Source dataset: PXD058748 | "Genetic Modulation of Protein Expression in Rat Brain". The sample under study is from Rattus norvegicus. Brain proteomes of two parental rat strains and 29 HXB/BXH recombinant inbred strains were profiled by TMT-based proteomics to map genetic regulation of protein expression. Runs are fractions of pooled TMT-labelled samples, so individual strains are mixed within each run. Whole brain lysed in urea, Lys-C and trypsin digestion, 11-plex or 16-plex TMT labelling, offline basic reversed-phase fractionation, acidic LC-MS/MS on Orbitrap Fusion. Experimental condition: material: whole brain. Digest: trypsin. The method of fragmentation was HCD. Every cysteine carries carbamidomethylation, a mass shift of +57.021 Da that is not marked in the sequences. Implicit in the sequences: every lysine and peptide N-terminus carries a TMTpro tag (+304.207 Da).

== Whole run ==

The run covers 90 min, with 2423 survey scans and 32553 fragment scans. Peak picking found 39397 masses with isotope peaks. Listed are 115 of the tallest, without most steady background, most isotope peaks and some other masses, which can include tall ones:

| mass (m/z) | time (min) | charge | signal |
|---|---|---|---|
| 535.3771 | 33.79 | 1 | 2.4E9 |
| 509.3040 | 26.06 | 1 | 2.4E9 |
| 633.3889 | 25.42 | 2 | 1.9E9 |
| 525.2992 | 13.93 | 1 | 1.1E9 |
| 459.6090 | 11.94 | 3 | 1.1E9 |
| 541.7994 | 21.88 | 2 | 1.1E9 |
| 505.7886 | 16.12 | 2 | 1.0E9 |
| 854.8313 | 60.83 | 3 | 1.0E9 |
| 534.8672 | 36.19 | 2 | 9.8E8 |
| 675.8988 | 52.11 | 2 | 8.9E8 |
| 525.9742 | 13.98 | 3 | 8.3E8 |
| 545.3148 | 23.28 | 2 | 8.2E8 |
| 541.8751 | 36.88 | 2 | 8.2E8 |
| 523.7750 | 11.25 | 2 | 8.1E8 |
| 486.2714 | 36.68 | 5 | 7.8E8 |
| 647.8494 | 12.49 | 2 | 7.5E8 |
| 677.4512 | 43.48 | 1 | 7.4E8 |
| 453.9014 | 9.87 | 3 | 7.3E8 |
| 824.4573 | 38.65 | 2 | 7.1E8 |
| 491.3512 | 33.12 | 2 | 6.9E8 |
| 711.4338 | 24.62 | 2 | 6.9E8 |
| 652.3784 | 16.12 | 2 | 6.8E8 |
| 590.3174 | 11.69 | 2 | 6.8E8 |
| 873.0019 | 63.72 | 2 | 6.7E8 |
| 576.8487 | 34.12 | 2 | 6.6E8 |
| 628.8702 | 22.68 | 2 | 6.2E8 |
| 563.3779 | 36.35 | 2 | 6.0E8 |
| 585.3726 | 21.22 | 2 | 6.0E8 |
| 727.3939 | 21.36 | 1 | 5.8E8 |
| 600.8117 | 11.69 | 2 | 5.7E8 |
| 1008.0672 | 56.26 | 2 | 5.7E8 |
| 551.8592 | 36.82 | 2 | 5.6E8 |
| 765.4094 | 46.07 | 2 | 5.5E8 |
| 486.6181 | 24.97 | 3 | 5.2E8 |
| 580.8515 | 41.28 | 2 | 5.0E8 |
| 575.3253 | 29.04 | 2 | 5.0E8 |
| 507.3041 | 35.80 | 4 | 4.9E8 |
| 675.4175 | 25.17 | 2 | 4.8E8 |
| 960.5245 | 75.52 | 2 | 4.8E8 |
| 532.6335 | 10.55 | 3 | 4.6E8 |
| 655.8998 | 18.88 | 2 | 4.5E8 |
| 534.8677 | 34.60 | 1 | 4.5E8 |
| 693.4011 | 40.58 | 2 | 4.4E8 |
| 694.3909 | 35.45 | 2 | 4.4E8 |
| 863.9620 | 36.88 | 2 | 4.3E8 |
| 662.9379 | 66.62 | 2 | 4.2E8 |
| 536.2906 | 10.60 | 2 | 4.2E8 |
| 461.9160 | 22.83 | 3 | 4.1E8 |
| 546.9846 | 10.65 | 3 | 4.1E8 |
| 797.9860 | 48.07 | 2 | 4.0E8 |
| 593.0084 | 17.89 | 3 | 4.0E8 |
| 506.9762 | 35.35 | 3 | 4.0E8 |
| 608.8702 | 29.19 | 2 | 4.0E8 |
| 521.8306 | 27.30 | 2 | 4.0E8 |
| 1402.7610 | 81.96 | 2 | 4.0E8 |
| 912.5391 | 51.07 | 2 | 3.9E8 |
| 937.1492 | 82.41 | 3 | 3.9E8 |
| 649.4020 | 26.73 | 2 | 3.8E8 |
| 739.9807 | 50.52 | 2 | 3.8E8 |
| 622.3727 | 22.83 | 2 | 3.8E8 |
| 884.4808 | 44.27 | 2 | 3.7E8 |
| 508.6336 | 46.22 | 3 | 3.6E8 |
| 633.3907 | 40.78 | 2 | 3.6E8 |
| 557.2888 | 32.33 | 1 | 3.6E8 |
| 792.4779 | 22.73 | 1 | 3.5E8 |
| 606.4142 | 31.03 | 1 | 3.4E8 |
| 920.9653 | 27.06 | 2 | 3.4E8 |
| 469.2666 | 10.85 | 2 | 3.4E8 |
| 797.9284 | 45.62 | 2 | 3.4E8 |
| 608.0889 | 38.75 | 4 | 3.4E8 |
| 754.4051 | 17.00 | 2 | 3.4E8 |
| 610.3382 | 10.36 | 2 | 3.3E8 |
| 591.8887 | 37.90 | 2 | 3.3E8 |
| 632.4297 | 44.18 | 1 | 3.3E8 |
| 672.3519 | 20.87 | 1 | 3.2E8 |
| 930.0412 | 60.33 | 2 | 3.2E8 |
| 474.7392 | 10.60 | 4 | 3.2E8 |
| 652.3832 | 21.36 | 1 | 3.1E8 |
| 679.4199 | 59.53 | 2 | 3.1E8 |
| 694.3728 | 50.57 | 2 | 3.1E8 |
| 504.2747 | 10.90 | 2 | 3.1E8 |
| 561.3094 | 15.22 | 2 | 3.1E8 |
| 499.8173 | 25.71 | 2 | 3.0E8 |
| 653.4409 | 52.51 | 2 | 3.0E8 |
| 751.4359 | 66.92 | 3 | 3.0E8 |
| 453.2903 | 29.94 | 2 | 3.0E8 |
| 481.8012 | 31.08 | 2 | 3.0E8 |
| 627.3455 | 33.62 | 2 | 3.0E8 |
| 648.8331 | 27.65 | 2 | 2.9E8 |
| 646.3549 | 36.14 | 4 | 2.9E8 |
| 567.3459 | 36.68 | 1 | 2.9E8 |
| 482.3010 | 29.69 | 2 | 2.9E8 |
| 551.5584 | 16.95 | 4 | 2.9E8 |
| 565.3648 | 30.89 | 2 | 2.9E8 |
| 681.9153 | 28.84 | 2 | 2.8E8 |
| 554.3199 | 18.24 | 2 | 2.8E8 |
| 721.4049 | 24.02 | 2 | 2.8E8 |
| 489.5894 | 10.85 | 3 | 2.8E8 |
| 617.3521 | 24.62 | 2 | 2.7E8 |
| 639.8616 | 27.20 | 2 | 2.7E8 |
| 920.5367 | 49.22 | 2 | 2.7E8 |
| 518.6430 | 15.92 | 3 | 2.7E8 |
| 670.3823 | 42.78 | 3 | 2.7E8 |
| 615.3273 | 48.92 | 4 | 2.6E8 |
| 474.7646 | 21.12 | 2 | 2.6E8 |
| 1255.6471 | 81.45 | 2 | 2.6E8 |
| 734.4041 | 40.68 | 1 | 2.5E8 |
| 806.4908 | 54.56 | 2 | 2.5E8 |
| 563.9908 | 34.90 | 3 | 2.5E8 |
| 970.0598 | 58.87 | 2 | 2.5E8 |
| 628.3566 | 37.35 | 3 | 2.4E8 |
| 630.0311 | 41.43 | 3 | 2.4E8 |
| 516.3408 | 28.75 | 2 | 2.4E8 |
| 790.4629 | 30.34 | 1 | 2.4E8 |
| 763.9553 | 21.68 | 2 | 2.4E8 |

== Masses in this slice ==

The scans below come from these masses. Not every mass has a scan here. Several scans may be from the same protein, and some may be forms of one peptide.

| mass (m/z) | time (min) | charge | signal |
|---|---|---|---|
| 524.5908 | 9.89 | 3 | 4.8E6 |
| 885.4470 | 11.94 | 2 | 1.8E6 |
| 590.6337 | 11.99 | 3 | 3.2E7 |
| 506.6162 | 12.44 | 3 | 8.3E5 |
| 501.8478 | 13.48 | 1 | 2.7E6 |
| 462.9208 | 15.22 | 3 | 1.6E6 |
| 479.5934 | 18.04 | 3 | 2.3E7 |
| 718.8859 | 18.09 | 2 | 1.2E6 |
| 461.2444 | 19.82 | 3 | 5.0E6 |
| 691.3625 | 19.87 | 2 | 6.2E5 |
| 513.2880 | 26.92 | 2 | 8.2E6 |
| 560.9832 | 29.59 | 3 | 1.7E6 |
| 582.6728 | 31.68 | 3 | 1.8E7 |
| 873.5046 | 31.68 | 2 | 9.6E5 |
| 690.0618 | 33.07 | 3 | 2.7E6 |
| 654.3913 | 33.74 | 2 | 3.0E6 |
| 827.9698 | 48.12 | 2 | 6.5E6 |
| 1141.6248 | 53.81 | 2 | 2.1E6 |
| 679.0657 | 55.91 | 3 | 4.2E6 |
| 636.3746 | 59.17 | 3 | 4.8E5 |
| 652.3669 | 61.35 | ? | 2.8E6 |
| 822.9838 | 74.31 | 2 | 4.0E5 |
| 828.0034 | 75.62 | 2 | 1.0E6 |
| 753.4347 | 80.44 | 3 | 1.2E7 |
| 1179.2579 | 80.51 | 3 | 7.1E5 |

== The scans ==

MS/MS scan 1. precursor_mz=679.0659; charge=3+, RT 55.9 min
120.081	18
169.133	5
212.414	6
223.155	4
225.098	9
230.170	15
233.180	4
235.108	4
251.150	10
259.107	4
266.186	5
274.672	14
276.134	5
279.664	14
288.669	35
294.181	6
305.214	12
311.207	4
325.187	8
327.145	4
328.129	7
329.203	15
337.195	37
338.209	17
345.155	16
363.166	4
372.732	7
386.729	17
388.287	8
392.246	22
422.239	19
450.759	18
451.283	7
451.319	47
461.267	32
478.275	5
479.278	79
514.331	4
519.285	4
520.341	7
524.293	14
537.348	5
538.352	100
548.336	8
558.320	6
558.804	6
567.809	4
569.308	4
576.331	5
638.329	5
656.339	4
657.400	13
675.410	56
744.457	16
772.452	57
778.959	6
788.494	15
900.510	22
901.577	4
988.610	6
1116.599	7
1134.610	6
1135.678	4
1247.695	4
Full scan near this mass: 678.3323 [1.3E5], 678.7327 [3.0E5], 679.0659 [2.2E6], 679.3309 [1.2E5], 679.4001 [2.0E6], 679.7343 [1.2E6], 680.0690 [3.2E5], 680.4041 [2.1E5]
Marked peaks: 451.319 y1 +K, 538.352 y2 +S, 675.410 y3 +H, 338.209 y3^2, 788.494 y4 +L, 901.577 y5 +L, 988.610 y6 +S, 1135.678 y7 +F, 778.959 y11^2, 392.246 b1 +S, 479.278 b2 +S, 576.331 b3 +P, 772.452 b5 +PV, 900.510 b6 +Q, 1134.610 b8 +FS, 1247.695 b9 +L, 520.341 y2-H2O, 657.400 y3-H2O, 329.203 y3-H2O^2, 461.267 b2-H2O, 558.320 b3-H2O, 1116.599 b8-H2O, 451.283 a2, 548.336 a3, 744.457 a5, 223.155 internal-LH-CO, 225.098 internal-HS, 235.108 internal-FS, 251.150 internal-LH, 276.134 internal-QF, 294.181 internal-PPV, 325.187 internal-PVQ, 345.155 internal-QFS-H2O, 363.166 internal-QFS, 422.239 internal-PPVQ, 569.308 internal-PPVQF, 656.339 internal-PPVQFS, 120.081 F immonium, 305.214 intact tag
Candidate: SSPPVQFSLLHSK - near certain, 99%

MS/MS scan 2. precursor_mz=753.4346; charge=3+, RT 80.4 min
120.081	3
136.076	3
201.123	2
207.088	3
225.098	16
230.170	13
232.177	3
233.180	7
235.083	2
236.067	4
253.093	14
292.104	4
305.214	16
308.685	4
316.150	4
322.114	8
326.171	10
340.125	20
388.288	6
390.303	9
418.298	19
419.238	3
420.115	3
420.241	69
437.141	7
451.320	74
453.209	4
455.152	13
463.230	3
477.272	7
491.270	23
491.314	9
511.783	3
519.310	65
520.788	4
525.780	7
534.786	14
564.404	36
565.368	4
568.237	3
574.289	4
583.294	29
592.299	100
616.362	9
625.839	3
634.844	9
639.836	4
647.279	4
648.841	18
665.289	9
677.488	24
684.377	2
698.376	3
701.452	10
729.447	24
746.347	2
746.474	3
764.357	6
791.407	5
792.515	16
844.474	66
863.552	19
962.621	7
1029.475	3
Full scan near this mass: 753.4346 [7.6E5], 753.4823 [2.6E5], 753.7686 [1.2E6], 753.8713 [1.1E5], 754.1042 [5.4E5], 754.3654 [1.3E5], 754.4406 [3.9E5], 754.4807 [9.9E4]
Marked peaks: 451.320 y1 +K, 564.404 y2 +L, 677.488 y3 +L, 792.515 y4 +D, 863.552 y5 +A, 962.621 y6 +V, 420.241 b1 +D, 519.310 b2 +V, 616.362 b3 +P, 729.447 b4 +I, 844.474 b5 +D, 491.270 b6^2 +H, 534.786 b7^2 +S, 592.299 b8^2 +D, 648.841 b9^2 +L, 698.376 b10^2 +V, 791.407 b12^2 +AD, 525.780 b7-H2O^2, 583.294 b8-H2O^2, 639.836 b9-H2O^2, 491.314 a2, 701.452 a4, 207.088 internal-HS-H2O, 225.098 internal-HS, 253.093 internal-DH, 316.150 internal-SDL, 322.114 internal-DHS-H2O, 326.171 internal-PID, 340.125 internal-DHS, 453.209 internal-IDHS, 455.152 internal-DHSD, 463.230 internal-PIDH, 665.289 internal-PIDHSD, 305.214 intact tag
Candidate: DVPIDHSDLVADLLK - near certain, 99%

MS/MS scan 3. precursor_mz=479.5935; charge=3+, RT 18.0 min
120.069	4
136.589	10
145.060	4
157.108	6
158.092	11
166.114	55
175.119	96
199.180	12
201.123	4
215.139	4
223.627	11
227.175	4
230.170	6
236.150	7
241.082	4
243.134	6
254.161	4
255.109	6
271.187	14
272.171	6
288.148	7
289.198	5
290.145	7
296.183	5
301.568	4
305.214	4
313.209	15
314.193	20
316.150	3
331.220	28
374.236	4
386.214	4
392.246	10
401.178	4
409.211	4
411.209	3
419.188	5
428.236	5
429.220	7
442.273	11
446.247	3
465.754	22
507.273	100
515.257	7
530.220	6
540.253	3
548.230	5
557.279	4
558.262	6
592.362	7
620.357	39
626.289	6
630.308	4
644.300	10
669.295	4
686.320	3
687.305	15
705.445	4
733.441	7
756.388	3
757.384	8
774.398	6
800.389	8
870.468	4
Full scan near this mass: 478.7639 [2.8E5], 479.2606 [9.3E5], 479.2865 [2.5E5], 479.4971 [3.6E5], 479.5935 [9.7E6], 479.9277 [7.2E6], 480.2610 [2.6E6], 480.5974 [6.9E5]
Marked peaks: 175.119 y1 +R, 331.220 y2 +R, 166.114 y2^2, 446.247 y3 +D, 223.627 y3^2, 288.148 y4^2 +E, 409.211 y6^2 +LE, 465.754 y7^2 +L, 392.246 b1 +S, 507.273 b2 +D, 620.357 b3 +L, 733.441 b4 +L, 157.108 y1-H2O, 158.092 y1-NH3, 313.209 y2-H2O, 314.193 y2-NH3, 428.236 y3-H2O, 429.220 y3-NH3, 557.279 y4-H2O, 558.262 y4-NH3, 686.320 y5-H2O, 687.305 y5-NH3, 800.389 y6-NH3, 592.362 a3, 705.445 a4, 199.180 internal-LL-CO, 215.139 internal-LE-CO, 227.175 internal-LL, 243.134 internal-LE, 401.178 internal-EDR, 530.220 internal-EEDR, 305.214 intact tag
Candidate: SDLLEEDRR - near certain, 99%

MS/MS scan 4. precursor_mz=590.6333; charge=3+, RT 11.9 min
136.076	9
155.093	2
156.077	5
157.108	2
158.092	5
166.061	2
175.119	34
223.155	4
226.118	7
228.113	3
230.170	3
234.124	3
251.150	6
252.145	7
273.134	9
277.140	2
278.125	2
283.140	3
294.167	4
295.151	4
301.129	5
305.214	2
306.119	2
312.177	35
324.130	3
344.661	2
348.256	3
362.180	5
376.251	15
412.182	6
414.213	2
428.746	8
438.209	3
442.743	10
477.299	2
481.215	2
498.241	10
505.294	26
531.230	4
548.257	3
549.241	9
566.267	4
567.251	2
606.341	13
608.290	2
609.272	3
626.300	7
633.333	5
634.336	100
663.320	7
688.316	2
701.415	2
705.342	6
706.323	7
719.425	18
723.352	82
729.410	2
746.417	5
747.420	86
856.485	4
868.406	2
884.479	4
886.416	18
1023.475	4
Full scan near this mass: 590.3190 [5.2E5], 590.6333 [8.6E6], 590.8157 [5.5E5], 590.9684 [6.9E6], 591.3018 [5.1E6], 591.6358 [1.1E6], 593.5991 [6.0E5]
Marked peaks: 175.119 y1 +R, 312.177 y2 +H, 498.241 y4 +GE, 626.300 y5 +Q, 723.352 y6 +P, 362.180 y6^2, 886.416 y7 +Y, 1023.475 y8 +H, 376.251 b1 +A, 505.294 b2 +E, 634.336 b3 +E, 747.420 b4 +L, 884.479 b5 +H, 442.743 b5^2, 157.108 y1-H2O, 158.092 y1-NH3, 294.167 y2-H2O, 295.151 y2-NH3, 481.215 y4-NH3, 608.290 y5-H2O, 609.272 y5-NH3, 705.342 y6-H2O, 706.323 y6-NH3, 868.406 y7-H2O, 729.410 b4-H2O, 348.256 a1, 477.299 a2, 606.341 a3, 719.425 a4, 856.485 a5, 223.155 internal-LH-CO, 226.118 internal-PQ, 251.150 internal-LH, 273.134 internal-HY-CO, 283.140 internal-PQG, 301.129 internal-HY, 306.119 internal-GEH-H2O, 324.130 internal-GEH, 412.182 internal-PQGE, 414.213 internal-LHY, 549.241 internal-PQGEH, 136.076 Y immonium, 305.214 intact tag
Candidate: AEELHYPQGEHR - near certain, 99%

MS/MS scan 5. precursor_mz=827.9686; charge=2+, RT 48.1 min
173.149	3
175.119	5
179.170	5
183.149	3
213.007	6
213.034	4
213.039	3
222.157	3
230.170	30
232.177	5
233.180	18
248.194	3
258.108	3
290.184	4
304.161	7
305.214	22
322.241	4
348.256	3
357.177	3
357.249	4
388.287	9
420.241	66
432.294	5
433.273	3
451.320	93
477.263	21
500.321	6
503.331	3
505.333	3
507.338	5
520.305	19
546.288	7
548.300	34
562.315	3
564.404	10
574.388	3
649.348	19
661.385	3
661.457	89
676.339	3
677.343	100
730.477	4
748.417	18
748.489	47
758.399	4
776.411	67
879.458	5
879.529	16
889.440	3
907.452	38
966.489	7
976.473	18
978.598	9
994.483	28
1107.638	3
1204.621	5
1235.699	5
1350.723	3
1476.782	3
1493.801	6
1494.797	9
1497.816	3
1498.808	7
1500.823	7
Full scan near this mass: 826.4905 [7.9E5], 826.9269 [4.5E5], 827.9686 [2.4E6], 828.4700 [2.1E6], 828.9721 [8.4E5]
Marked peaks: 451.320 y1 +K, 564.404 y2 +L, 661.457 y3 +P, 748.489 y4 +S, 879.529 y5 +M, 978.598 y6 +V, 1107.638 y7 +E, 1235.699 y9 +GA, 420.241 b1 +D, 477.263 b2 +G, 548.300 b3 +A, 677.343 b4 +E, 776.411 b5 +V, 907.452 b6 +M, 994.483 b7 +S, 1204.621 b9 +PL, 730.477 y4-H2O, 758.399 b5-H2O, 889.440 b6-H2O, 976.473 b7-H2O, 520.305 a3, 649.348 a4, 748.417 a5, 879.458 a6, 966.489 a7, 258.108 internal-GAE, 357.177 internal-GAEV, 305.214 intact tag
Candidate: DGAEVMSPLK - near certain, 99%

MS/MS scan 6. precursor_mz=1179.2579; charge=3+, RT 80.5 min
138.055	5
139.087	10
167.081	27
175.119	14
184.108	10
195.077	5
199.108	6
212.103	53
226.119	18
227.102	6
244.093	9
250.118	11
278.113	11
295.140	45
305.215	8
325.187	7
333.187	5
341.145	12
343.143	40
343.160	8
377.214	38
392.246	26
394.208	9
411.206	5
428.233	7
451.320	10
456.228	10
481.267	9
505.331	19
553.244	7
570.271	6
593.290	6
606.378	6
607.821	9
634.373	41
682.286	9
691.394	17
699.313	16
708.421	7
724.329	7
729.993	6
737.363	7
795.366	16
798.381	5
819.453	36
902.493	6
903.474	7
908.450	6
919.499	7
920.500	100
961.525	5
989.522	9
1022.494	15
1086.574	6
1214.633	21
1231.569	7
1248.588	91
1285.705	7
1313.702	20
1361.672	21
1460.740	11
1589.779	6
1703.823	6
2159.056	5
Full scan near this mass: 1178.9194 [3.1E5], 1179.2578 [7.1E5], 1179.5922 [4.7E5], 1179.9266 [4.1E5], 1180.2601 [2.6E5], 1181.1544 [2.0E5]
Marked peaks: 175.119 y1 +R, 377.214 y3 +TT, 593.290 y5 +TD, 724.329 y6 +M, 795.366 y7 +A, 908.450 y8 +L, 1022.494 y9 +N, 1248.588 y11 +PE, 1361.672 y12 +I, 1460.740 y13 +V, 1589.779 y14 +E, 1703.823 y15 +N, 2159.056 y19, 392.246 b1 +S, 505.331 b2 +L, 634.373 b3 +E, 691.394 b4 +G, 819.453 b5 +Q, 1231.569 y11-NH3, 902.493 b6-CH4SO, 989.522 b7-CH4SO, 1086.574 b8-CH4SO, 1214.633 b9-CH4SO, 1313.702 b10-CH4SO, 606.378 a3, 325.187 internal-PQV, 341.145 internal-PEN, 343.143 internal-PNM, 343.160 internal-NEV, 456.228 internal-PNML, 570.271 internal-PNMLN, 699.313 internal-PNMLNE, 305.215 intact tag
Candidate: SLEGQM(ox)SPQVPNMLNEVIPENLAMTDTTR - likely, 80%; SLEGQMSPQVPNM(ox)LNEVIPENLAMTDTTR - long shot, 10%
The doubt is over which residue is modified.

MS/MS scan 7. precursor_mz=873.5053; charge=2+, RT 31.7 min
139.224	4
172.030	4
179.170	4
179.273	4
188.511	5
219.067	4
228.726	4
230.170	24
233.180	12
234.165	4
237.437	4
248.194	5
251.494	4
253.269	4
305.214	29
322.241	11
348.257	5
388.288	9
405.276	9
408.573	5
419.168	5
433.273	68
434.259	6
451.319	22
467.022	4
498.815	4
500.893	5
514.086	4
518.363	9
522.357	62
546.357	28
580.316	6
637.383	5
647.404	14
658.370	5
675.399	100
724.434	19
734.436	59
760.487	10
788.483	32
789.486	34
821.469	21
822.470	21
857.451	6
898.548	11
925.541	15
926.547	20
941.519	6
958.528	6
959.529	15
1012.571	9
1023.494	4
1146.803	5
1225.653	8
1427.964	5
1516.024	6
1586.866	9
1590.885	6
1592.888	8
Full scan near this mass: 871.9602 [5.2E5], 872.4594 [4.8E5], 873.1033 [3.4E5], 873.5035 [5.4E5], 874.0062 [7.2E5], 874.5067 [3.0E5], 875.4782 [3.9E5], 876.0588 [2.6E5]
Marked peaks: 451.319 y1 +K, 522.357 y2 +A, 637.383 y3 +D, 734.436 y4 +P, 821.469 y5 +S, 958.528 y6 +H, 433.273 b1 +Q, 546.357 b2 +L, 675.399 b3 +E, 788.483 b4 +I, 925.541 b5 +H, 1012.571 b6 +S, 658.370 b3-NH3, 405.276 a1, 518.363 a2, 647.404 a3, 760.487 a4, 305.214 intact tag, 822.470 y5 iso1
Candidate: QLEIHSPDAK - near certain, 99%

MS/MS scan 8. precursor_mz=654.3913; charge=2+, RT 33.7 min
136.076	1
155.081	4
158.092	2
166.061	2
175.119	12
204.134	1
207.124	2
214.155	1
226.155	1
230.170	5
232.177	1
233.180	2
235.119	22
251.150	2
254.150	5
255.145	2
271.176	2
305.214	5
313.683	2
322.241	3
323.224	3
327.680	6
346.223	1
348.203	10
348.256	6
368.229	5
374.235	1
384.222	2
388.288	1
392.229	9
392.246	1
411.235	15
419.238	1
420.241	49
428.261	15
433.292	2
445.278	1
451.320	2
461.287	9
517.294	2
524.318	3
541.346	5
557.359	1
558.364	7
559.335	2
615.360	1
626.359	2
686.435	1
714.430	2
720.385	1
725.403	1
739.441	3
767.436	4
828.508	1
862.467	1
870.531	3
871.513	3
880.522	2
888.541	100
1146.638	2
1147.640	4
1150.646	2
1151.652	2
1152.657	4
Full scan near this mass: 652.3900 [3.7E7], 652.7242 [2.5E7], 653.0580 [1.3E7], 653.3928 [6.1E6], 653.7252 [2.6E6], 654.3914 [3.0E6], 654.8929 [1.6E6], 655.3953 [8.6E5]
Marked peaks: 175.119 y1 +R, 428.261 y4 +PGV, 541.346 y5 +L, 271.176 y5^2, 888.541 y8 +PHL, 420.241 b1 +D, 517.294 b2 +P, 767.436 b4 +HL, 384.222 b4^2, 880.522 b5 +L, 158.092 y1-NH3, 411.235 y4-NH3, 524.318 y5-NH3, 871.513 y8-NH3, 392.246 a1, 626.359 a3, 739.441 a4, 155.081 internal-PG, 207.124 internal-PH-CO, 235.119 internal-PH, 251.150 internal-HL, 254.150 internal-PGV, 348.203 internal-PHL, 461.287 internal-PHLL, 615.360 internal-PHLLPG, 305.214 intact tag
Candidate: DPHLLPGVR - near certain, 98%

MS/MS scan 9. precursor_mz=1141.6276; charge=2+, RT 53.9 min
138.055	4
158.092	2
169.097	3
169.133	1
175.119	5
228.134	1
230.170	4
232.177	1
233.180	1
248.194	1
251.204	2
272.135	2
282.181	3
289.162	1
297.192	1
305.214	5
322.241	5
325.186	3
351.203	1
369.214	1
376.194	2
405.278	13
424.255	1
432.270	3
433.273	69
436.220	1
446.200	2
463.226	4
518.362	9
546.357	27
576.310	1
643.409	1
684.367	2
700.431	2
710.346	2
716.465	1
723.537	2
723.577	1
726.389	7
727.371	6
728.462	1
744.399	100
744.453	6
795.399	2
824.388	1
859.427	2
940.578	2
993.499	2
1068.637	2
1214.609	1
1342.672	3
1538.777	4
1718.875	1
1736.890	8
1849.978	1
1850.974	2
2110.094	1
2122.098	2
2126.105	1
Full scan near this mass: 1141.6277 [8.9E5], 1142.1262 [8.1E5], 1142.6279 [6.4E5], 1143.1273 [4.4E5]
Marked peaks: 175.119 y1 +R, 289.162 y2 +N, 376.194 y3 +S, 463.226 y4 +S, 576.310 y5 +L, 744.399 y7 +PA, 859.427 y8 +D, 1214.609 y11 +VQQ, 1342.672 y13 +GA, 1736.890 y17, 1849.978 y18 +L, 433.273 b1 +Q, 546.357 b2 +L, 643.409 b3 +P, 744.453 b4 +T, 940.578 b6 +PV, 1068.637 b8 +GA, 158.092 y1-NH3, 272.135 y2-NH3, 446.200 y4-NH3, 726.389 y7-H2O, 727.371 y7-NH3, 1718.875 y17-H2O, 405.278 a1, 518.362 a2, 716.465 a4, 169.097 internal-PA, 228.134 internal-VQ, 282.181 internal-PAL, 325.186 internal-PVGA, 369.214 internal-PALS, 424.255 internal-PVGAV, 305.214 intact tag, 1850.974 y18 iso1
Candidate: QLPTPVGAVQQDPALSSNR - near certain, 99%

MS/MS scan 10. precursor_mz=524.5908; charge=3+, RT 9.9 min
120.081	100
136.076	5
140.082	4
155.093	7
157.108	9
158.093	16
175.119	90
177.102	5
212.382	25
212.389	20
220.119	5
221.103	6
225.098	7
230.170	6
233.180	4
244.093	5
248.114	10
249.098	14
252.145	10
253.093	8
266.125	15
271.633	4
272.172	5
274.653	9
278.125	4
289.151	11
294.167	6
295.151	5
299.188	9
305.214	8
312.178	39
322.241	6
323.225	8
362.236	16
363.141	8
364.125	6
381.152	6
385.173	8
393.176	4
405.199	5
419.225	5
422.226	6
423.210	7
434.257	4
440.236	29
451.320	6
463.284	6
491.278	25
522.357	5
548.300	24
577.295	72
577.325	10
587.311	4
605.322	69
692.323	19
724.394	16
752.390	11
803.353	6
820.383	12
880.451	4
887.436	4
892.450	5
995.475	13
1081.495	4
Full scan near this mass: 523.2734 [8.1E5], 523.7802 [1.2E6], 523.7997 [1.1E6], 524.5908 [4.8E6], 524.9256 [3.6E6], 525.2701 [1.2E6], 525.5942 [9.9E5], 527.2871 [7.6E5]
Marked peaks: 175.119 y1 +R, 312.178 y2 +H, 440.236 y3 +Q, 577.295 y4 +H, 289.151 y4^2, 692.323 y5 +D, 820.383 y6 +Q, 1081.495 y9 +GGF, 362.236 b1 +G, 491.278 b2 +E, 548.300 b3 +G, 605.322 b4 +G, 752.390 b5 +F, 880.451 b6 +Q, 995.475 b7 +D, 157.108 y1-H2O, 158.093 y1-NH3, 294.167 y2-H2O, 295.151 y2-NH3, 422.226 y3-H2O, 423.210 y3-NH3, 803.353 y6-NH3, 587.311 b4-H2O, 463.284 a2, 577.325 a4, 724.394 a5, 225.098 internal-DH-CO, 244.093 internal-QD, 253.093 internal-DH, 266.125 internal-HQ, 381.152 internal-QDH, 120.081 F immonium, 305.214 intact tag
Candidate: GEGGFQDHQHR - near certain, 99%

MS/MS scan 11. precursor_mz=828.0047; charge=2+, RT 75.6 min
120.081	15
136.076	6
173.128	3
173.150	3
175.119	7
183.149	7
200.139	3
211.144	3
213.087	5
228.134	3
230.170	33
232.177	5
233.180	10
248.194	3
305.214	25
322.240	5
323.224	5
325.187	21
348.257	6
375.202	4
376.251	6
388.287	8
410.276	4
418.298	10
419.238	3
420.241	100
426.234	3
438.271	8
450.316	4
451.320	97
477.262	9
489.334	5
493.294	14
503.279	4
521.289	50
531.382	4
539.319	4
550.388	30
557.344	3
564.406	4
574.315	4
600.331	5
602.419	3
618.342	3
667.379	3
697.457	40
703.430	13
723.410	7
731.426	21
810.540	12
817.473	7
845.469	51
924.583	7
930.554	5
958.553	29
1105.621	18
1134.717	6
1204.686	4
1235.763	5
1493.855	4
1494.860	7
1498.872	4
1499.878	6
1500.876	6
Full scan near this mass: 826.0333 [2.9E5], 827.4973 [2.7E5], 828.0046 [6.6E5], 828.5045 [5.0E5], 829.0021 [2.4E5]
Marked peaks: 451.320 y1 +K, 550.388 y2 +V, 697.457 y3 +F, 810.540 y4 +I, 924.583 y5 +N, 1134.717 y7 +PL, 1235.763 y8 +T, 420.241 b1 +D, 521.289 b2 +T, 618.342 b3 +P, 731.426 b4 +L, 845.469 b5 +N, 958.553 b6 +I, 1105.621 b7 +F, 1204.686 b8 +V, 503.279 b2-H2O, 600.331 b3-H2O, 493.294 a2, 703.430 a4, 817.473 a5, 930.554 a6, 183.149 internal-PL-CO, 200.139 internal-LN-CO, 211.144 internal-PL, 228.134 internal-LN, 325.187 internal-PLN, 375.202 internal-NIF, 426.234 internal-TPLN, 438.271 internal-PLNI, 120.081 F immonium, 305.214 intact tag
Candidate: DTPLNIFVK - near certain, 99%

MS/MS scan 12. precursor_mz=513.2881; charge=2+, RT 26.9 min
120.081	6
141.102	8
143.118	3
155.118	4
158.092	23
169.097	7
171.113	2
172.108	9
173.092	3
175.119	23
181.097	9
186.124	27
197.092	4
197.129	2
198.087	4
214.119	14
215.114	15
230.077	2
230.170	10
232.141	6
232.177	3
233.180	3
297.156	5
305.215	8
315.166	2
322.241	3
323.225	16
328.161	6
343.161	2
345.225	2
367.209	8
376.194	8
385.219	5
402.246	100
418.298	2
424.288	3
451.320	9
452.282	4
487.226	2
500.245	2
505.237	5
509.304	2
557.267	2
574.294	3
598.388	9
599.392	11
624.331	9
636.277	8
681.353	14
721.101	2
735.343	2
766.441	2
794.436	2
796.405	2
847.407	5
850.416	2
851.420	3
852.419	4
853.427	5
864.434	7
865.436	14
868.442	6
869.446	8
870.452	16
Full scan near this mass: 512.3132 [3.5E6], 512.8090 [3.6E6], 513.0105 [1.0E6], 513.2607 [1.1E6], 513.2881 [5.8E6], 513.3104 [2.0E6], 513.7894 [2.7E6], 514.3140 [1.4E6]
Marked peaks: 175.119 y1 +R, 232.141 y2 +G, 345.225 y3 +I, 402.246 y4 +G, 574.294 y6 +GD, 452.282 b1 +F, 509.304 b2 +G, 624.331 b3 +D, 681.353 b4 +G, 794.436 b5 +I, 158.092 y1-NH3, 215.114 y2-NH3, 385.219 y4-NH3, 500.245 y5-NH3, 557.267 y6-NH3, 424.288 a1, 766.441 a5, 143.118 internal-GI-CO, 171.113 internal-GI, 230.077 internal-GDG, 343.161 internal-GDGI, 120.081 F immonium, 305.215 intact tag
Candidate: FGDGIGR - near certain, 98%

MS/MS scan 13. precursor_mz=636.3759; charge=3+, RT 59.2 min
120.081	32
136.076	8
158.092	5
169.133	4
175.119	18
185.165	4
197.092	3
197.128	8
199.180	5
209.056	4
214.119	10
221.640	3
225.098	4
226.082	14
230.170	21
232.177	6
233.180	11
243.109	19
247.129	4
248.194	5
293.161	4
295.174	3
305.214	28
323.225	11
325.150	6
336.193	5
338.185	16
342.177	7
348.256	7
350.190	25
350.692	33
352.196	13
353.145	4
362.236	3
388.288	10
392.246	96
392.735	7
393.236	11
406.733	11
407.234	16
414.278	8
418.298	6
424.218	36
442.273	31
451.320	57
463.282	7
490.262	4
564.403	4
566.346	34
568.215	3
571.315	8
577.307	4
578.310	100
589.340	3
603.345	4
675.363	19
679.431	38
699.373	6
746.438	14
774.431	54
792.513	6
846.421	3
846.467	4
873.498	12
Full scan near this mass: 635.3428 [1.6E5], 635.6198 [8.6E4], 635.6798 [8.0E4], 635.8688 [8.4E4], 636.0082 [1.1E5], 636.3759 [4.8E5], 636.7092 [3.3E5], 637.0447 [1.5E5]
Marked peaks: 451.320 y1 +K, 566.346 y2 +D, 679.431 y3 +I, 792.513 y4 +I, 362.236 b1 +G, 463.282 b2 +T, 578.310 b3 +D, 675.363 b4 +P, 774.431 b5 +V, 873.498 b6 +V, 746.438 a5, 342.177 internal-VNQ, 305.214 intact tag
Candidate: GTDPVVNQIIDK - near certain, 99%

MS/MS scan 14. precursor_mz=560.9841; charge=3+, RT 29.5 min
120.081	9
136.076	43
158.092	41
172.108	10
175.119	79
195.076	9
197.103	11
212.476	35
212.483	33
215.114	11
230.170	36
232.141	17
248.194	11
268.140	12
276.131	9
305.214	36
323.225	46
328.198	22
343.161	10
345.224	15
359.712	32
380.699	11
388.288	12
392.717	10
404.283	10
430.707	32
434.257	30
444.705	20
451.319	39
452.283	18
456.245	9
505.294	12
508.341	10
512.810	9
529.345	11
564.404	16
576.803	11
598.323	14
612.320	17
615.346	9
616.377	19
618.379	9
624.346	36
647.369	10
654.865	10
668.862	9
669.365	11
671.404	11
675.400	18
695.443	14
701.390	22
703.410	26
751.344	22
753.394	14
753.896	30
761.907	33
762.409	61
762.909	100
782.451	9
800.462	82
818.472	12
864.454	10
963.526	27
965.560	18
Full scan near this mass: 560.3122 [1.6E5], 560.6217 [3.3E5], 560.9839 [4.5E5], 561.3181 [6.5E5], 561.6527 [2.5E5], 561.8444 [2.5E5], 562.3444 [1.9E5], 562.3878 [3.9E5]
Marked peaks: 175.119 y1 +R, 232.141 y2 +G, 345.224 y3 +L, 529.345 y5 +AL, 616.377 y6 +S, 703.410 y7 +S, 800.462 y8 +P, 963.526 y9 +Y, 624.346 y12^2 +AGR, 434.257 b1 +E, 505.294 b2 +A, 359.712 b4^2 +GR, 576.803 b8^2, 612.320 b9^2 +A, 668.862 b10^2 +L, 158.092 y1-NH3, 215.114 y2-NH3, 328.198 y3-NH3, 782.451 y8-H2O, 615.346 y12-H2O^2, 701.390 b4-NH3, 864.454 b5-NH3, 343.161 internal-PSSA, 456.245 internal-PSSAL, 136.076 Y immonium, 305.214 intact tag, 669.365 b10^2 iso1
Candidate: EAGRYPSSALLGR - near certain, 99%

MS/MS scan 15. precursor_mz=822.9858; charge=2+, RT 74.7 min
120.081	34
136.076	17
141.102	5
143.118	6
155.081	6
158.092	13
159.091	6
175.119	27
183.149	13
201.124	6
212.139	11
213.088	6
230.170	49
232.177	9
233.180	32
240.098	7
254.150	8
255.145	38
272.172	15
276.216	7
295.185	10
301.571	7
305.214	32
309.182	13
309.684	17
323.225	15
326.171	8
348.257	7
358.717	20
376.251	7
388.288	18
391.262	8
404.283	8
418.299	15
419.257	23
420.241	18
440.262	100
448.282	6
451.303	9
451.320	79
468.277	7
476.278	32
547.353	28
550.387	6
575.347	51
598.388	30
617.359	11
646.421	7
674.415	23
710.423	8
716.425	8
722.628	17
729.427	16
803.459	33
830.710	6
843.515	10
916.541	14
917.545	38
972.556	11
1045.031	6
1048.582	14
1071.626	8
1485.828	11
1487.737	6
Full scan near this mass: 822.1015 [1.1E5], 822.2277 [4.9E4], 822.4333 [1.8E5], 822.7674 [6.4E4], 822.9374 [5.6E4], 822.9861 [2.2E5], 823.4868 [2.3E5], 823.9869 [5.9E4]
Marked peaks: 451.320 y1 +K, 598.388 y2 +F, 729.427 y3 +M, 419.257 b1 +N, 476.278 b2 +G, 575.347 b3 +V, 674.415 b4 +V, 803.459 b5 +E, 916.541 b6 +L, 391.262 a1, 448.282 a2, 547.353 a3, 646.421 a4, 120.081 F immonium, 305.214 intact tag
Candidate: NGVVELMFK - near certain, 99%

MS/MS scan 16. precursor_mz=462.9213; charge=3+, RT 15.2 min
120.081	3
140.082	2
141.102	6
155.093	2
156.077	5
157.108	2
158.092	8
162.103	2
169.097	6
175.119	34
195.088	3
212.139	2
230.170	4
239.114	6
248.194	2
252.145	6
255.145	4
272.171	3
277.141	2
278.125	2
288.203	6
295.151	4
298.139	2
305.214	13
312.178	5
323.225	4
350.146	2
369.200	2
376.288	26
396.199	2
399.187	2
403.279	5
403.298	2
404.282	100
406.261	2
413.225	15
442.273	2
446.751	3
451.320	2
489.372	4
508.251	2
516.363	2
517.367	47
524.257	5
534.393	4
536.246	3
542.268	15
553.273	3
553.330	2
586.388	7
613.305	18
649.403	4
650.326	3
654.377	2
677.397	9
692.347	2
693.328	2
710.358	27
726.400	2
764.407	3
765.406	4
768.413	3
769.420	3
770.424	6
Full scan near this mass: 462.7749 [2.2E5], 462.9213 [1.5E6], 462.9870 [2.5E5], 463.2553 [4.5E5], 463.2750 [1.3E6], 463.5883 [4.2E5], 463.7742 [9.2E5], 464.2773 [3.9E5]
Marked peaks: 175.119 y1 +R, 312.178 y2 +H, 413.225 y3 +T, 542.268 y4 +E, 613.305 y5 +A, 710.358 y6 +P, 404.282 b1 +V, 517.367 b2 +L, 677.397 b3 +C, 157.108 y1-H2O, 158.092 y1-NH3, 295.151 y2-NH3, 396.199 y3-NH3, 524.257 y4-H2O, 692.347 y6-H2O, 693.328 y6-NH3, 376.288 a1, 489.372 a2, 649.403 a3, 141.102 internal-PA-CO, 169.097 internal-PA, 239.114 internal-TH, 298.139 internal-PAE, 399.187 internal-PAET, 536.246 internal-PAETH, 305.214 intact tag
Candidate: VLCPAETHR - near certain, 99%

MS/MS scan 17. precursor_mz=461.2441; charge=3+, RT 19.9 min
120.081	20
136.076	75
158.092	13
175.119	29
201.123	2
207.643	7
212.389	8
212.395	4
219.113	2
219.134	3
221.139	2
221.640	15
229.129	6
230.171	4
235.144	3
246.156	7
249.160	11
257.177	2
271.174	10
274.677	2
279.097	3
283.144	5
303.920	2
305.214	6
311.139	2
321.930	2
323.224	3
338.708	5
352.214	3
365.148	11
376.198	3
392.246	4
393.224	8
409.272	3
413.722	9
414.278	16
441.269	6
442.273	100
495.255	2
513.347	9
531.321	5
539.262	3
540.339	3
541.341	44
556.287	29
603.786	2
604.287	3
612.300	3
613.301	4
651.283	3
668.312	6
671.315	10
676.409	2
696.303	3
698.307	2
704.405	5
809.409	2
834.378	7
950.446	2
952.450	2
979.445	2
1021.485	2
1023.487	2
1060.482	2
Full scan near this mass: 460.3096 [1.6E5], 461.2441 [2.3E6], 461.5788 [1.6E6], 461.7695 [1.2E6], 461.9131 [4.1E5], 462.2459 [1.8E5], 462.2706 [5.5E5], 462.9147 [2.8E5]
Marked peaks: 175.119 y1 +R, 246.156 y2 +A, 393.224 y3 +F, 556.287 y4 +Y, 671.315 y5 +D, 834.378 y6 +Y, 392.246 b1 +S, 274.677 b2^2 +R, 413.722 b4^2 +YD, 495.255 b5^2 +Y, 158.092 y1-NH3, 229.129 y2-NH3, 376.198 y3-NH3, 539.262 y4-NH3, 531.321 b2-NH3, 809.409 b4-NH3, 219.113 internal-FA, 279.097 internal-YD, 283.144 internal-YF-CO, 311.139 internal-YF, 120.081 F immonium, 136.076 Y immonium, 305.214 intact tag
Candidate: SRYDYFAR - near certain, 99%

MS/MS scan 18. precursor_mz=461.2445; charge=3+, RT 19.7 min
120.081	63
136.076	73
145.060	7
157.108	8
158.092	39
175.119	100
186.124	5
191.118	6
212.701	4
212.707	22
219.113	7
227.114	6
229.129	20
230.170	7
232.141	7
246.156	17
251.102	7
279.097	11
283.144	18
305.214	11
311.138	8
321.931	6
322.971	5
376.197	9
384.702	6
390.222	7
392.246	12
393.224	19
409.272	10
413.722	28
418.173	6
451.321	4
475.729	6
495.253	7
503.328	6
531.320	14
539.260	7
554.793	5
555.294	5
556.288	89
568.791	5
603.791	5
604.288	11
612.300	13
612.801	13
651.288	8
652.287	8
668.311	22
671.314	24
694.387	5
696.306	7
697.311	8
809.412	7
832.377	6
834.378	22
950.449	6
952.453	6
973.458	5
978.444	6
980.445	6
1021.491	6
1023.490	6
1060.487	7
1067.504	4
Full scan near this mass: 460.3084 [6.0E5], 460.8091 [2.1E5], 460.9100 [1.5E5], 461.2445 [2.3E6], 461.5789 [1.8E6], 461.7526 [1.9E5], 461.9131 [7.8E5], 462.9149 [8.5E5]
Same precursor as scan 17 and at about the same time. Recurring here: scan 17's b4^2, b5^2, y1, y2, y3, y4, y5 and y6.
Marked peaks: 175.119 y1 +R, 246.156 y2 +A, 393.224 y3 +F, 556.288 y4 +Y, 671.314 y5 +D, 834.378 y6 +Y, 392.246 b1 +S, 413.722 b4^2 +RYD, 495.253 b5^2 +Y, 568.791 b6^2 +F, 157.108 y1-H2O, 158.092 y1-NH3, 229.129 y2-NH3, 376.197 y3-NH3, 539.260 y4-NH3, 973.458 y7-NH3, 531.320 b2-NH3, 694.387 b3-NH3, 809.412 b4-NH3, 191.118 internal-FA-CO, 219.113 internal-FA, 251.102 internal-YD-CO, 279.097 internal-YD, 283.144 internal-YF-CO, 311.138 internal-YF, 120.081 F immonium, 136.076 Y immonium, 305.214 intact tag
Candidate: SRYDYFAR - near certain, 99%

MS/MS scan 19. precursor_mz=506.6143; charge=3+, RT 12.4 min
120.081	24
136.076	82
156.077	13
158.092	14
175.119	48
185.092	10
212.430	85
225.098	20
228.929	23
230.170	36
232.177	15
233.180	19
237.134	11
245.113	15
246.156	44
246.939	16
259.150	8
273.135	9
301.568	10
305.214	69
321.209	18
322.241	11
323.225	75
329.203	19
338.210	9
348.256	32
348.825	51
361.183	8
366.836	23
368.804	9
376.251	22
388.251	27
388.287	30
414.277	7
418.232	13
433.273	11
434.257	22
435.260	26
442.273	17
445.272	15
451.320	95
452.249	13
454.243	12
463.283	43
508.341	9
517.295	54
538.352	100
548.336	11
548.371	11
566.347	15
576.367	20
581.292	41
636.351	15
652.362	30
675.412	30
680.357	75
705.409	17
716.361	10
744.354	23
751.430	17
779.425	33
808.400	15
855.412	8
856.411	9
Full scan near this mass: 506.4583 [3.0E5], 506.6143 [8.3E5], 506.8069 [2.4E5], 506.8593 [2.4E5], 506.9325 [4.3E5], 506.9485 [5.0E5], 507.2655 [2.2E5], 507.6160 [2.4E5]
Marked peaks: 451.320 y1 +K, 538.352 y2 +S, 675.412 y3 +H, 338.210 y3^2, 452.249 b1 +M(ox), 581.292 b2 +E, 744.354 b3 +Y, 329.203 y3-H2O^2, 517.295 b2-CH4SO, 680.357 b3-CH4SO, 779.425 b4-CH4SO, 716.361 a3, 136.076 Y immonium, 305.214 intact tag
Candidate: M(ox)EYVHSK - near certain, 98%

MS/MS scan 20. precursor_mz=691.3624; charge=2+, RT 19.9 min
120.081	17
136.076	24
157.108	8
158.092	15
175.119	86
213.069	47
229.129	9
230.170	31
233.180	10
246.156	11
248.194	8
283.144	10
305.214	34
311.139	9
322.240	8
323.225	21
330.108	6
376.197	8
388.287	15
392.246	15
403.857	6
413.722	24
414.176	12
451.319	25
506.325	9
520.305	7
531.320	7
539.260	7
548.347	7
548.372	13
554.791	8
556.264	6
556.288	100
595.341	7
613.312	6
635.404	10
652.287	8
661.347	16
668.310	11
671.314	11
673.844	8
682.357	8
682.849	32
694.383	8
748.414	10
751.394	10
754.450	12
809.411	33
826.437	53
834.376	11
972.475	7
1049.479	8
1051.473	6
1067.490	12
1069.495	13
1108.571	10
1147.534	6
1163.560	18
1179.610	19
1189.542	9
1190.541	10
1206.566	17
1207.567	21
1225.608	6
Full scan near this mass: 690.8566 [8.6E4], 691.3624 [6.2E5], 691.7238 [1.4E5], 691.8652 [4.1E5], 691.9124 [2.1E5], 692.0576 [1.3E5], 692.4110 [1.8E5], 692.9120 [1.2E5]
Same neutral mass as scan 17, at another charge and at about the same time. Shared peaks include that scan's b1, b4^2, y1, y2, y4, y5 and y6.
Marked peaks: 175.119 y1 +R, 246.156 y2 +A, 556.288 y4 +YF, 671.314 y5 +D, 834.376 y6 +Y, 392.246 b1 +S, 548.347 b2 +R, 826.437 b4 +YD, 413.722 b4^2, 157.108 y1-H2O, 158.092 y1-NH3, 229.129 y2-NH3, 376.197 y3-NH3, 539.260 y4-NH3, 531.320 b2-NH3, 694.383 b3-NH3, 809.411 b4-NH3, 972.475 b5-NH3, 682.357 p-H2O^2, 682.849 p-NH3^2, 283.144 internal-YF-CO, 311.139 internal-YF, 120.081 F immonium, 136.076 Y immonium, 305.214 intact tag
Candidate: SRYDYFAR - near certain, 99%

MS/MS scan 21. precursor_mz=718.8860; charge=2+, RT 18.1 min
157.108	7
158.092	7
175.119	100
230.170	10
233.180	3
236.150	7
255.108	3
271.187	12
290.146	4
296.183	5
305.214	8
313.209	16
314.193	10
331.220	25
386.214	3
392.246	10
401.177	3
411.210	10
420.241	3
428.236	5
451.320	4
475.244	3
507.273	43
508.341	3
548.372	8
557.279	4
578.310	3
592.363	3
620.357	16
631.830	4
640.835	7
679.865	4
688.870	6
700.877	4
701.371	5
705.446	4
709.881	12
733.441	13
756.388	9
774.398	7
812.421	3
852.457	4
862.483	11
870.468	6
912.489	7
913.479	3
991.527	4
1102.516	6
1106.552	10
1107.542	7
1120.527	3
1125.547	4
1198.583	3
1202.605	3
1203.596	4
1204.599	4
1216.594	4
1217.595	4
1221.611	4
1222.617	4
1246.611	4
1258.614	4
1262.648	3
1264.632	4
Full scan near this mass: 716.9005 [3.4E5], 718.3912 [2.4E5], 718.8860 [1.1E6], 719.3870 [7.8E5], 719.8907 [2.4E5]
The same neutral mass as scan 3, in a different charge state and at about the same time. Recurring here: that scan's b1, b2, b3, b4, y1 and y2.
Marked peaks: 175.119 y1 +R, 331.220 y2 +R, 392.246 b1 +S, 507.273 b2 +D, 620.357 b3 +L, 733.441 b4 +L, 862.483 b5 +E, 991.527 b6 +E, 1106.552 b7 +D, 1262.648 b8 +R, 631.830 b8^2, 157.108 y1-H2O, 158.092 y1-NH3, 313.209 y2-H2O, 314.193 y2-NH3, 428.236 y3-H2O, 557.279 y4-H2O, 912.489 y7-H2O, 913.479 y7-NH3, 592.363 a3, 705.446 a4, 709.881 p-H2O^2, 401.177 internal-EDR, 305.214 intact tag
Candidate: SDLLEEDRR - near certain, 99%

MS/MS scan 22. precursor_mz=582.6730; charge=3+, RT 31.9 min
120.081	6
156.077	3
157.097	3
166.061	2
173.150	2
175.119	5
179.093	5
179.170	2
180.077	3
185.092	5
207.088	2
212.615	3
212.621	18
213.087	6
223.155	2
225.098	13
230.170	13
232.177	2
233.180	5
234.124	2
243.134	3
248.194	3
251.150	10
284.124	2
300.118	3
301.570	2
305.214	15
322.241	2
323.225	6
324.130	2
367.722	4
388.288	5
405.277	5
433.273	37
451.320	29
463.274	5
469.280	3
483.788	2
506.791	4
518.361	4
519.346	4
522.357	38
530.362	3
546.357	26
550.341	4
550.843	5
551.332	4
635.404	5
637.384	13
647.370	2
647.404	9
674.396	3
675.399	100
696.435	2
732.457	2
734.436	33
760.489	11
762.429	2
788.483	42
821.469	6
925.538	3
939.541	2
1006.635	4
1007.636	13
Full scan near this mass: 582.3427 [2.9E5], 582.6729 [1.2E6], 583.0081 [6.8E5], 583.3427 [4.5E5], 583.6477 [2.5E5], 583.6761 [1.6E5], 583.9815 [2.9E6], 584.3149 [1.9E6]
The same neutral mass as scan 7, in a different charge state and at about the same time. Shared peaks include scan 7's b3, b4, b5, y1, y2, y3, y4 and y5.
Marked peaks: 451.320 y1 +K, 522.357 y2 +A, 637.384 y3 +D, 734.436 y4 +P, 367.722 y4^2, 821.469 y5 +S, 433.273 b1 +Q, 546.357 b2 +L, 675.399 b3 +E, 788.483 b4 +I, 925.538 b5 +H, 463.274 b5^2, 506.791 b6^2 +S, 405.277 a1, 518.361 a2, 647.404 a3, 760.489 a4, 157.097 internal-SP-CO, 185.092 internal-SP, 207.088 internal-HS-H2O, 213.087 internal-PD, 223.155 internal-IH-CO, 225.098 internal-HS, 243.134 internal-LE, 251.150 internal-IH, 284.124 internal-PDA, 300.118 internal-SPD, 305.214 intact tag
Candidate: QLEIHSPDAK - near certain, 99%

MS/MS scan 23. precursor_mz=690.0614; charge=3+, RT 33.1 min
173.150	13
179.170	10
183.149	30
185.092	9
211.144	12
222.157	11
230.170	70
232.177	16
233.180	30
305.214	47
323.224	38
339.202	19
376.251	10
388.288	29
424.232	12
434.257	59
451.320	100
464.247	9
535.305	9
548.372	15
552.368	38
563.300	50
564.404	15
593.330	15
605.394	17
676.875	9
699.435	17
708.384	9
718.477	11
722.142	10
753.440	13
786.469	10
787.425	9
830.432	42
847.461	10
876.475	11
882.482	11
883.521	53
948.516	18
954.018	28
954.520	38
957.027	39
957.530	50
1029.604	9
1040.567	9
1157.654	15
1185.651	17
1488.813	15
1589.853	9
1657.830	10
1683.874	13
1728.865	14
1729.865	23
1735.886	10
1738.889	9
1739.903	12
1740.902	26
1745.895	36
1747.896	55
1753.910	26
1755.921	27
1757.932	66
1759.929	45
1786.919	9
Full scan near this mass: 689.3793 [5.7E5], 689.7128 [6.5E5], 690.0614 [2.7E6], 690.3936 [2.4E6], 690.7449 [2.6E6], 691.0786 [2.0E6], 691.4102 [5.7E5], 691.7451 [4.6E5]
Marked peaks: 451.320 y1 +K, 552.368 y2 +T, 699.435 y3 +F, 786.469 y4 +S, 883.521 y5 +P, 753.440 y10^2, 434.257 b1 +E, 563.300 b2 +E, 847.461 b4 +QR, 424.232 b4^2, 1185.651 b7 +PIQ, 593.330 b7^2, 830.432 b4-NH3, 464.247 b5-NH3^2, 1040.567 b6-NH3, 535.305 a2, 1157.654 a7, 339.202 internal-PIQ, 305.214 intact tag
Candidate: EEQRPIQPSFTK - near certain, 99%

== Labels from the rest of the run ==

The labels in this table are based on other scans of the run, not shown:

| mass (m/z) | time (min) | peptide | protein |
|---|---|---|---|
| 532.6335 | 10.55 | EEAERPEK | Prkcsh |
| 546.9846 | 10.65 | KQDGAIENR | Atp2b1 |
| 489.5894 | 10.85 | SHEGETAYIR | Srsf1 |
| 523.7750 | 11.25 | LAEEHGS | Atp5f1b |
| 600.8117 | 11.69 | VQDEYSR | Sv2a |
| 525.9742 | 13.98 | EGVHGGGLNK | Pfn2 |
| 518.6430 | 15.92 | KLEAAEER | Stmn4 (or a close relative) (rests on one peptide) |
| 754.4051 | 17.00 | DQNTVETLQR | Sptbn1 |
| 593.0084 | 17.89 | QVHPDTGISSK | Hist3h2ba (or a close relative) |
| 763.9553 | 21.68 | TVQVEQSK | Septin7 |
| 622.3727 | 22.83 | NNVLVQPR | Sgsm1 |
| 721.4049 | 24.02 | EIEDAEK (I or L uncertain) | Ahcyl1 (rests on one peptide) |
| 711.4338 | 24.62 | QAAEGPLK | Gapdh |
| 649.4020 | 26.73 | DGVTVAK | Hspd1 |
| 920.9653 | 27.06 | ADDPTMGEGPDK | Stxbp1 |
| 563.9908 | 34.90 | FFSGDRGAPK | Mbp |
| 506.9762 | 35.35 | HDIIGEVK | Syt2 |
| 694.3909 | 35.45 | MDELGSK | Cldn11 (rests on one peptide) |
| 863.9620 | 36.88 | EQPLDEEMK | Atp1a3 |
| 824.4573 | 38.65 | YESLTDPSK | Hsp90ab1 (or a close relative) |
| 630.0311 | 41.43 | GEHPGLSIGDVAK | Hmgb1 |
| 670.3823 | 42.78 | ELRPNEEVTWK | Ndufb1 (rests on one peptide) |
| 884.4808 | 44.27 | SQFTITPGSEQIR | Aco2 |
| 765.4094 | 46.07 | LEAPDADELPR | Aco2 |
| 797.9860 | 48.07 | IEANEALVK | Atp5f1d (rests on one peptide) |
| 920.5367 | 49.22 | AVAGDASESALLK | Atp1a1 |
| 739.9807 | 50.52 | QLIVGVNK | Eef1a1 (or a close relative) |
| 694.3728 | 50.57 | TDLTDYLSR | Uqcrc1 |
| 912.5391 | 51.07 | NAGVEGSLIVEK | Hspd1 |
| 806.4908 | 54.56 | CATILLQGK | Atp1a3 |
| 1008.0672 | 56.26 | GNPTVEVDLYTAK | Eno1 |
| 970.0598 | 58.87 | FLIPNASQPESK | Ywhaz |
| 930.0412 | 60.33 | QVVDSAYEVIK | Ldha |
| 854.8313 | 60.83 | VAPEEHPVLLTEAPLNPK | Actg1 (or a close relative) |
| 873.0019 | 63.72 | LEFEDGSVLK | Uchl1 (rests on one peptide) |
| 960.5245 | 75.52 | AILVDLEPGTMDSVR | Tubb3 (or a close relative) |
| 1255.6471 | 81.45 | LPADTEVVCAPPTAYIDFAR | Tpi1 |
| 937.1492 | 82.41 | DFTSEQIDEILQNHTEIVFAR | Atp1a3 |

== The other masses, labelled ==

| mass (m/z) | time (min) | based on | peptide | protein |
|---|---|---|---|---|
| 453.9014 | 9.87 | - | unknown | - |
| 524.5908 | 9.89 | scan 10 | GEGGFQDHQHR | Jcad |
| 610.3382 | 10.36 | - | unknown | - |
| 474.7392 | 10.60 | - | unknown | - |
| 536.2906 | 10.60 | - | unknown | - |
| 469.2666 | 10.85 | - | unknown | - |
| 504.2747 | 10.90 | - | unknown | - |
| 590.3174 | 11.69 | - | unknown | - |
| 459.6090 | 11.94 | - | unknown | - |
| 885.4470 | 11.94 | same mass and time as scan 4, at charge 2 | AEELHYPQGEHR | Rcn2 |
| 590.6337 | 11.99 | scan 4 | AEELHYPQGEHR | Rcn2 |
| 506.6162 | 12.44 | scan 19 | M(ox)EYVHSK | Csnk1g3 (or a close relative) |
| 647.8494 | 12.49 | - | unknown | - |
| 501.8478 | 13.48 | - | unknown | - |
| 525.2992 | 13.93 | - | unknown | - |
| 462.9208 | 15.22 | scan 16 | VLCPAETHR | Vwa8 |
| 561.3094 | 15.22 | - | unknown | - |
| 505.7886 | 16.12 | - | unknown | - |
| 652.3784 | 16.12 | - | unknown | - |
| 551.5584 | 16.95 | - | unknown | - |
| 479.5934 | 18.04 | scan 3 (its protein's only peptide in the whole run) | SDLLEEDRR | Rab24 (rests on one peptide) |
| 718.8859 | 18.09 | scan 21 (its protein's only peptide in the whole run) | SDLLEEDRR | Rab24 (rests on one peptide) |
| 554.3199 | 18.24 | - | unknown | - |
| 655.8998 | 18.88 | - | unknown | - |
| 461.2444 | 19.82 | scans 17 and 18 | SRYDYFAR | Grm2 (or a close relative) |
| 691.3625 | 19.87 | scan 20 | SRYDYFAR | Grm2 (or a close relative) |
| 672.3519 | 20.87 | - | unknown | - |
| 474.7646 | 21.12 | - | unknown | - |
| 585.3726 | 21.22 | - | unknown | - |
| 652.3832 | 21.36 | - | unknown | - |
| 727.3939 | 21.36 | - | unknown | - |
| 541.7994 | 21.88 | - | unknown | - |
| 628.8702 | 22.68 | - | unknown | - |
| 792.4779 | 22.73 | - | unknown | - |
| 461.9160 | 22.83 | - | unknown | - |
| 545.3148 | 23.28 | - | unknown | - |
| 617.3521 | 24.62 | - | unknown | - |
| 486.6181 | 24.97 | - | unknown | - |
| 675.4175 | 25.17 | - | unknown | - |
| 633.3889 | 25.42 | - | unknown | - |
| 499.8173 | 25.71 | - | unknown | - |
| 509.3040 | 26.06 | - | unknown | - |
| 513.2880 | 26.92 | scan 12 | FGDGIGR | Grm2 |
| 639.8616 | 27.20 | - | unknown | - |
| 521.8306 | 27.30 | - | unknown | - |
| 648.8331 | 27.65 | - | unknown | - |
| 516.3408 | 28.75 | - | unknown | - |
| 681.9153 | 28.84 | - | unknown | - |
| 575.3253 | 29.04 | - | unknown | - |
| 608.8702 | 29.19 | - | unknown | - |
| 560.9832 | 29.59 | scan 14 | EAGRYPSSALLGR | Rtn3 |
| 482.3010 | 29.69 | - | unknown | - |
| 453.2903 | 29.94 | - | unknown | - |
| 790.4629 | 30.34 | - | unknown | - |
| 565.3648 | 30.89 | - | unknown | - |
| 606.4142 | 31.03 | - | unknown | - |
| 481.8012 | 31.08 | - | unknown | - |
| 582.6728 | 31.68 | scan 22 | QLEIHSPDAK | Sntb1 |
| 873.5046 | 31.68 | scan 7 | QLEIHSPDAK | Sntb1 |
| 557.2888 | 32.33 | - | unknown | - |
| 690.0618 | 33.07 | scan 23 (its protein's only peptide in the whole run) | EEQRPIQPSFTK | Tmem151b (rests on one peptide) |
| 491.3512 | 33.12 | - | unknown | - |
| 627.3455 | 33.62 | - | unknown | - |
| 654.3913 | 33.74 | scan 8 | DPHLLPGVR | Grm2 |
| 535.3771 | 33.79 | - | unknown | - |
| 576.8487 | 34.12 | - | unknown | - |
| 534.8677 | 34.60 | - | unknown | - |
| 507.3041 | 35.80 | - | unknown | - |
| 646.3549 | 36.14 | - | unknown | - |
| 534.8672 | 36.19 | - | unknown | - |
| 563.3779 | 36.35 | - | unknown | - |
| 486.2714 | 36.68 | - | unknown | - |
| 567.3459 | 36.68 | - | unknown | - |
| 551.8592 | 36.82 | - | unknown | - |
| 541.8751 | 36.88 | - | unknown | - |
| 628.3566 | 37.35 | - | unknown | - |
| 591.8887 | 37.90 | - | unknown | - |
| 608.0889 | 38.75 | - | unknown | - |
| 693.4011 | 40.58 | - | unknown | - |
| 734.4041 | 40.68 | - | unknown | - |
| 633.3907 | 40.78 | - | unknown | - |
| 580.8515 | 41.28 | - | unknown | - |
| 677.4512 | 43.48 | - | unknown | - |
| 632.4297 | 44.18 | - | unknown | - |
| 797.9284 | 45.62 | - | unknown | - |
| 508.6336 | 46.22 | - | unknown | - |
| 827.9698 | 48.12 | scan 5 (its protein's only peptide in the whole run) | DGAEVMSPLK | Actl6b (rests on one peptide) |
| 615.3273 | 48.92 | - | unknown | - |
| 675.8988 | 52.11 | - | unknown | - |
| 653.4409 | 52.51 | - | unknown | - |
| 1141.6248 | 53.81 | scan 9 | QLPTPVGAVQQDPALSSNR | Csnk1g3 |
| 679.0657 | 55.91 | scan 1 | SSPPVQFSLLHSK | Ap2a1 |
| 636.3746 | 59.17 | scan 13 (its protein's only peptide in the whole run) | GTDPVVNQIIDK | Gpc5 (rests on one peptide) |
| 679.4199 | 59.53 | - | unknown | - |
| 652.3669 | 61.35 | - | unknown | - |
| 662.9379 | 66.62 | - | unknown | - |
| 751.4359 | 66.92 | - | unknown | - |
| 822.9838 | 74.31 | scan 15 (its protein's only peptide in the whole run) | NGVVELMFK | Agtpbp1 (rests on one peptide) |
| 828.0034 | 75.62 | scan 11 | DTPLNIFVK | a variant or close relative of Fry |
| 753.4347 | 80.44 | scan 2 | DVPIDHSDLVADLLK | Clasp1 |
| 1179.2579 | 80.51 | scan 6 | SLEGQM(ox)SPQVPNMLNEVIPENLAMTDTTR (site uncertain) | Rtn3 |
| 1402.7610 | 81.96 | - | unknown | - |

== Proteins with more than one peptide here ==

- Scans 6 and 14: 2 peptides of Reticulon-3 (Rtn3, Q6RJR6). These scans cover residues 267-279 and 508-536 of its 940 residues.
- Scans 8, 12, 17, 18 and 20: 3 peptides of Metabotropic glutamate receptor 2 (Grm2, P31421). These scans cover residues 75-83, 176-183 and 446-452 of its 872 residues. 1 of the peptides could also come from a close relative.
- Scans 9 and 19: 2 peptides of Casein kinase I isoform gamma-3 (Csnk1g3, Q62763). These scans cover residues 150-156 and 330-348 of its 448 residues. 1 of the peptides could also come from a close relative.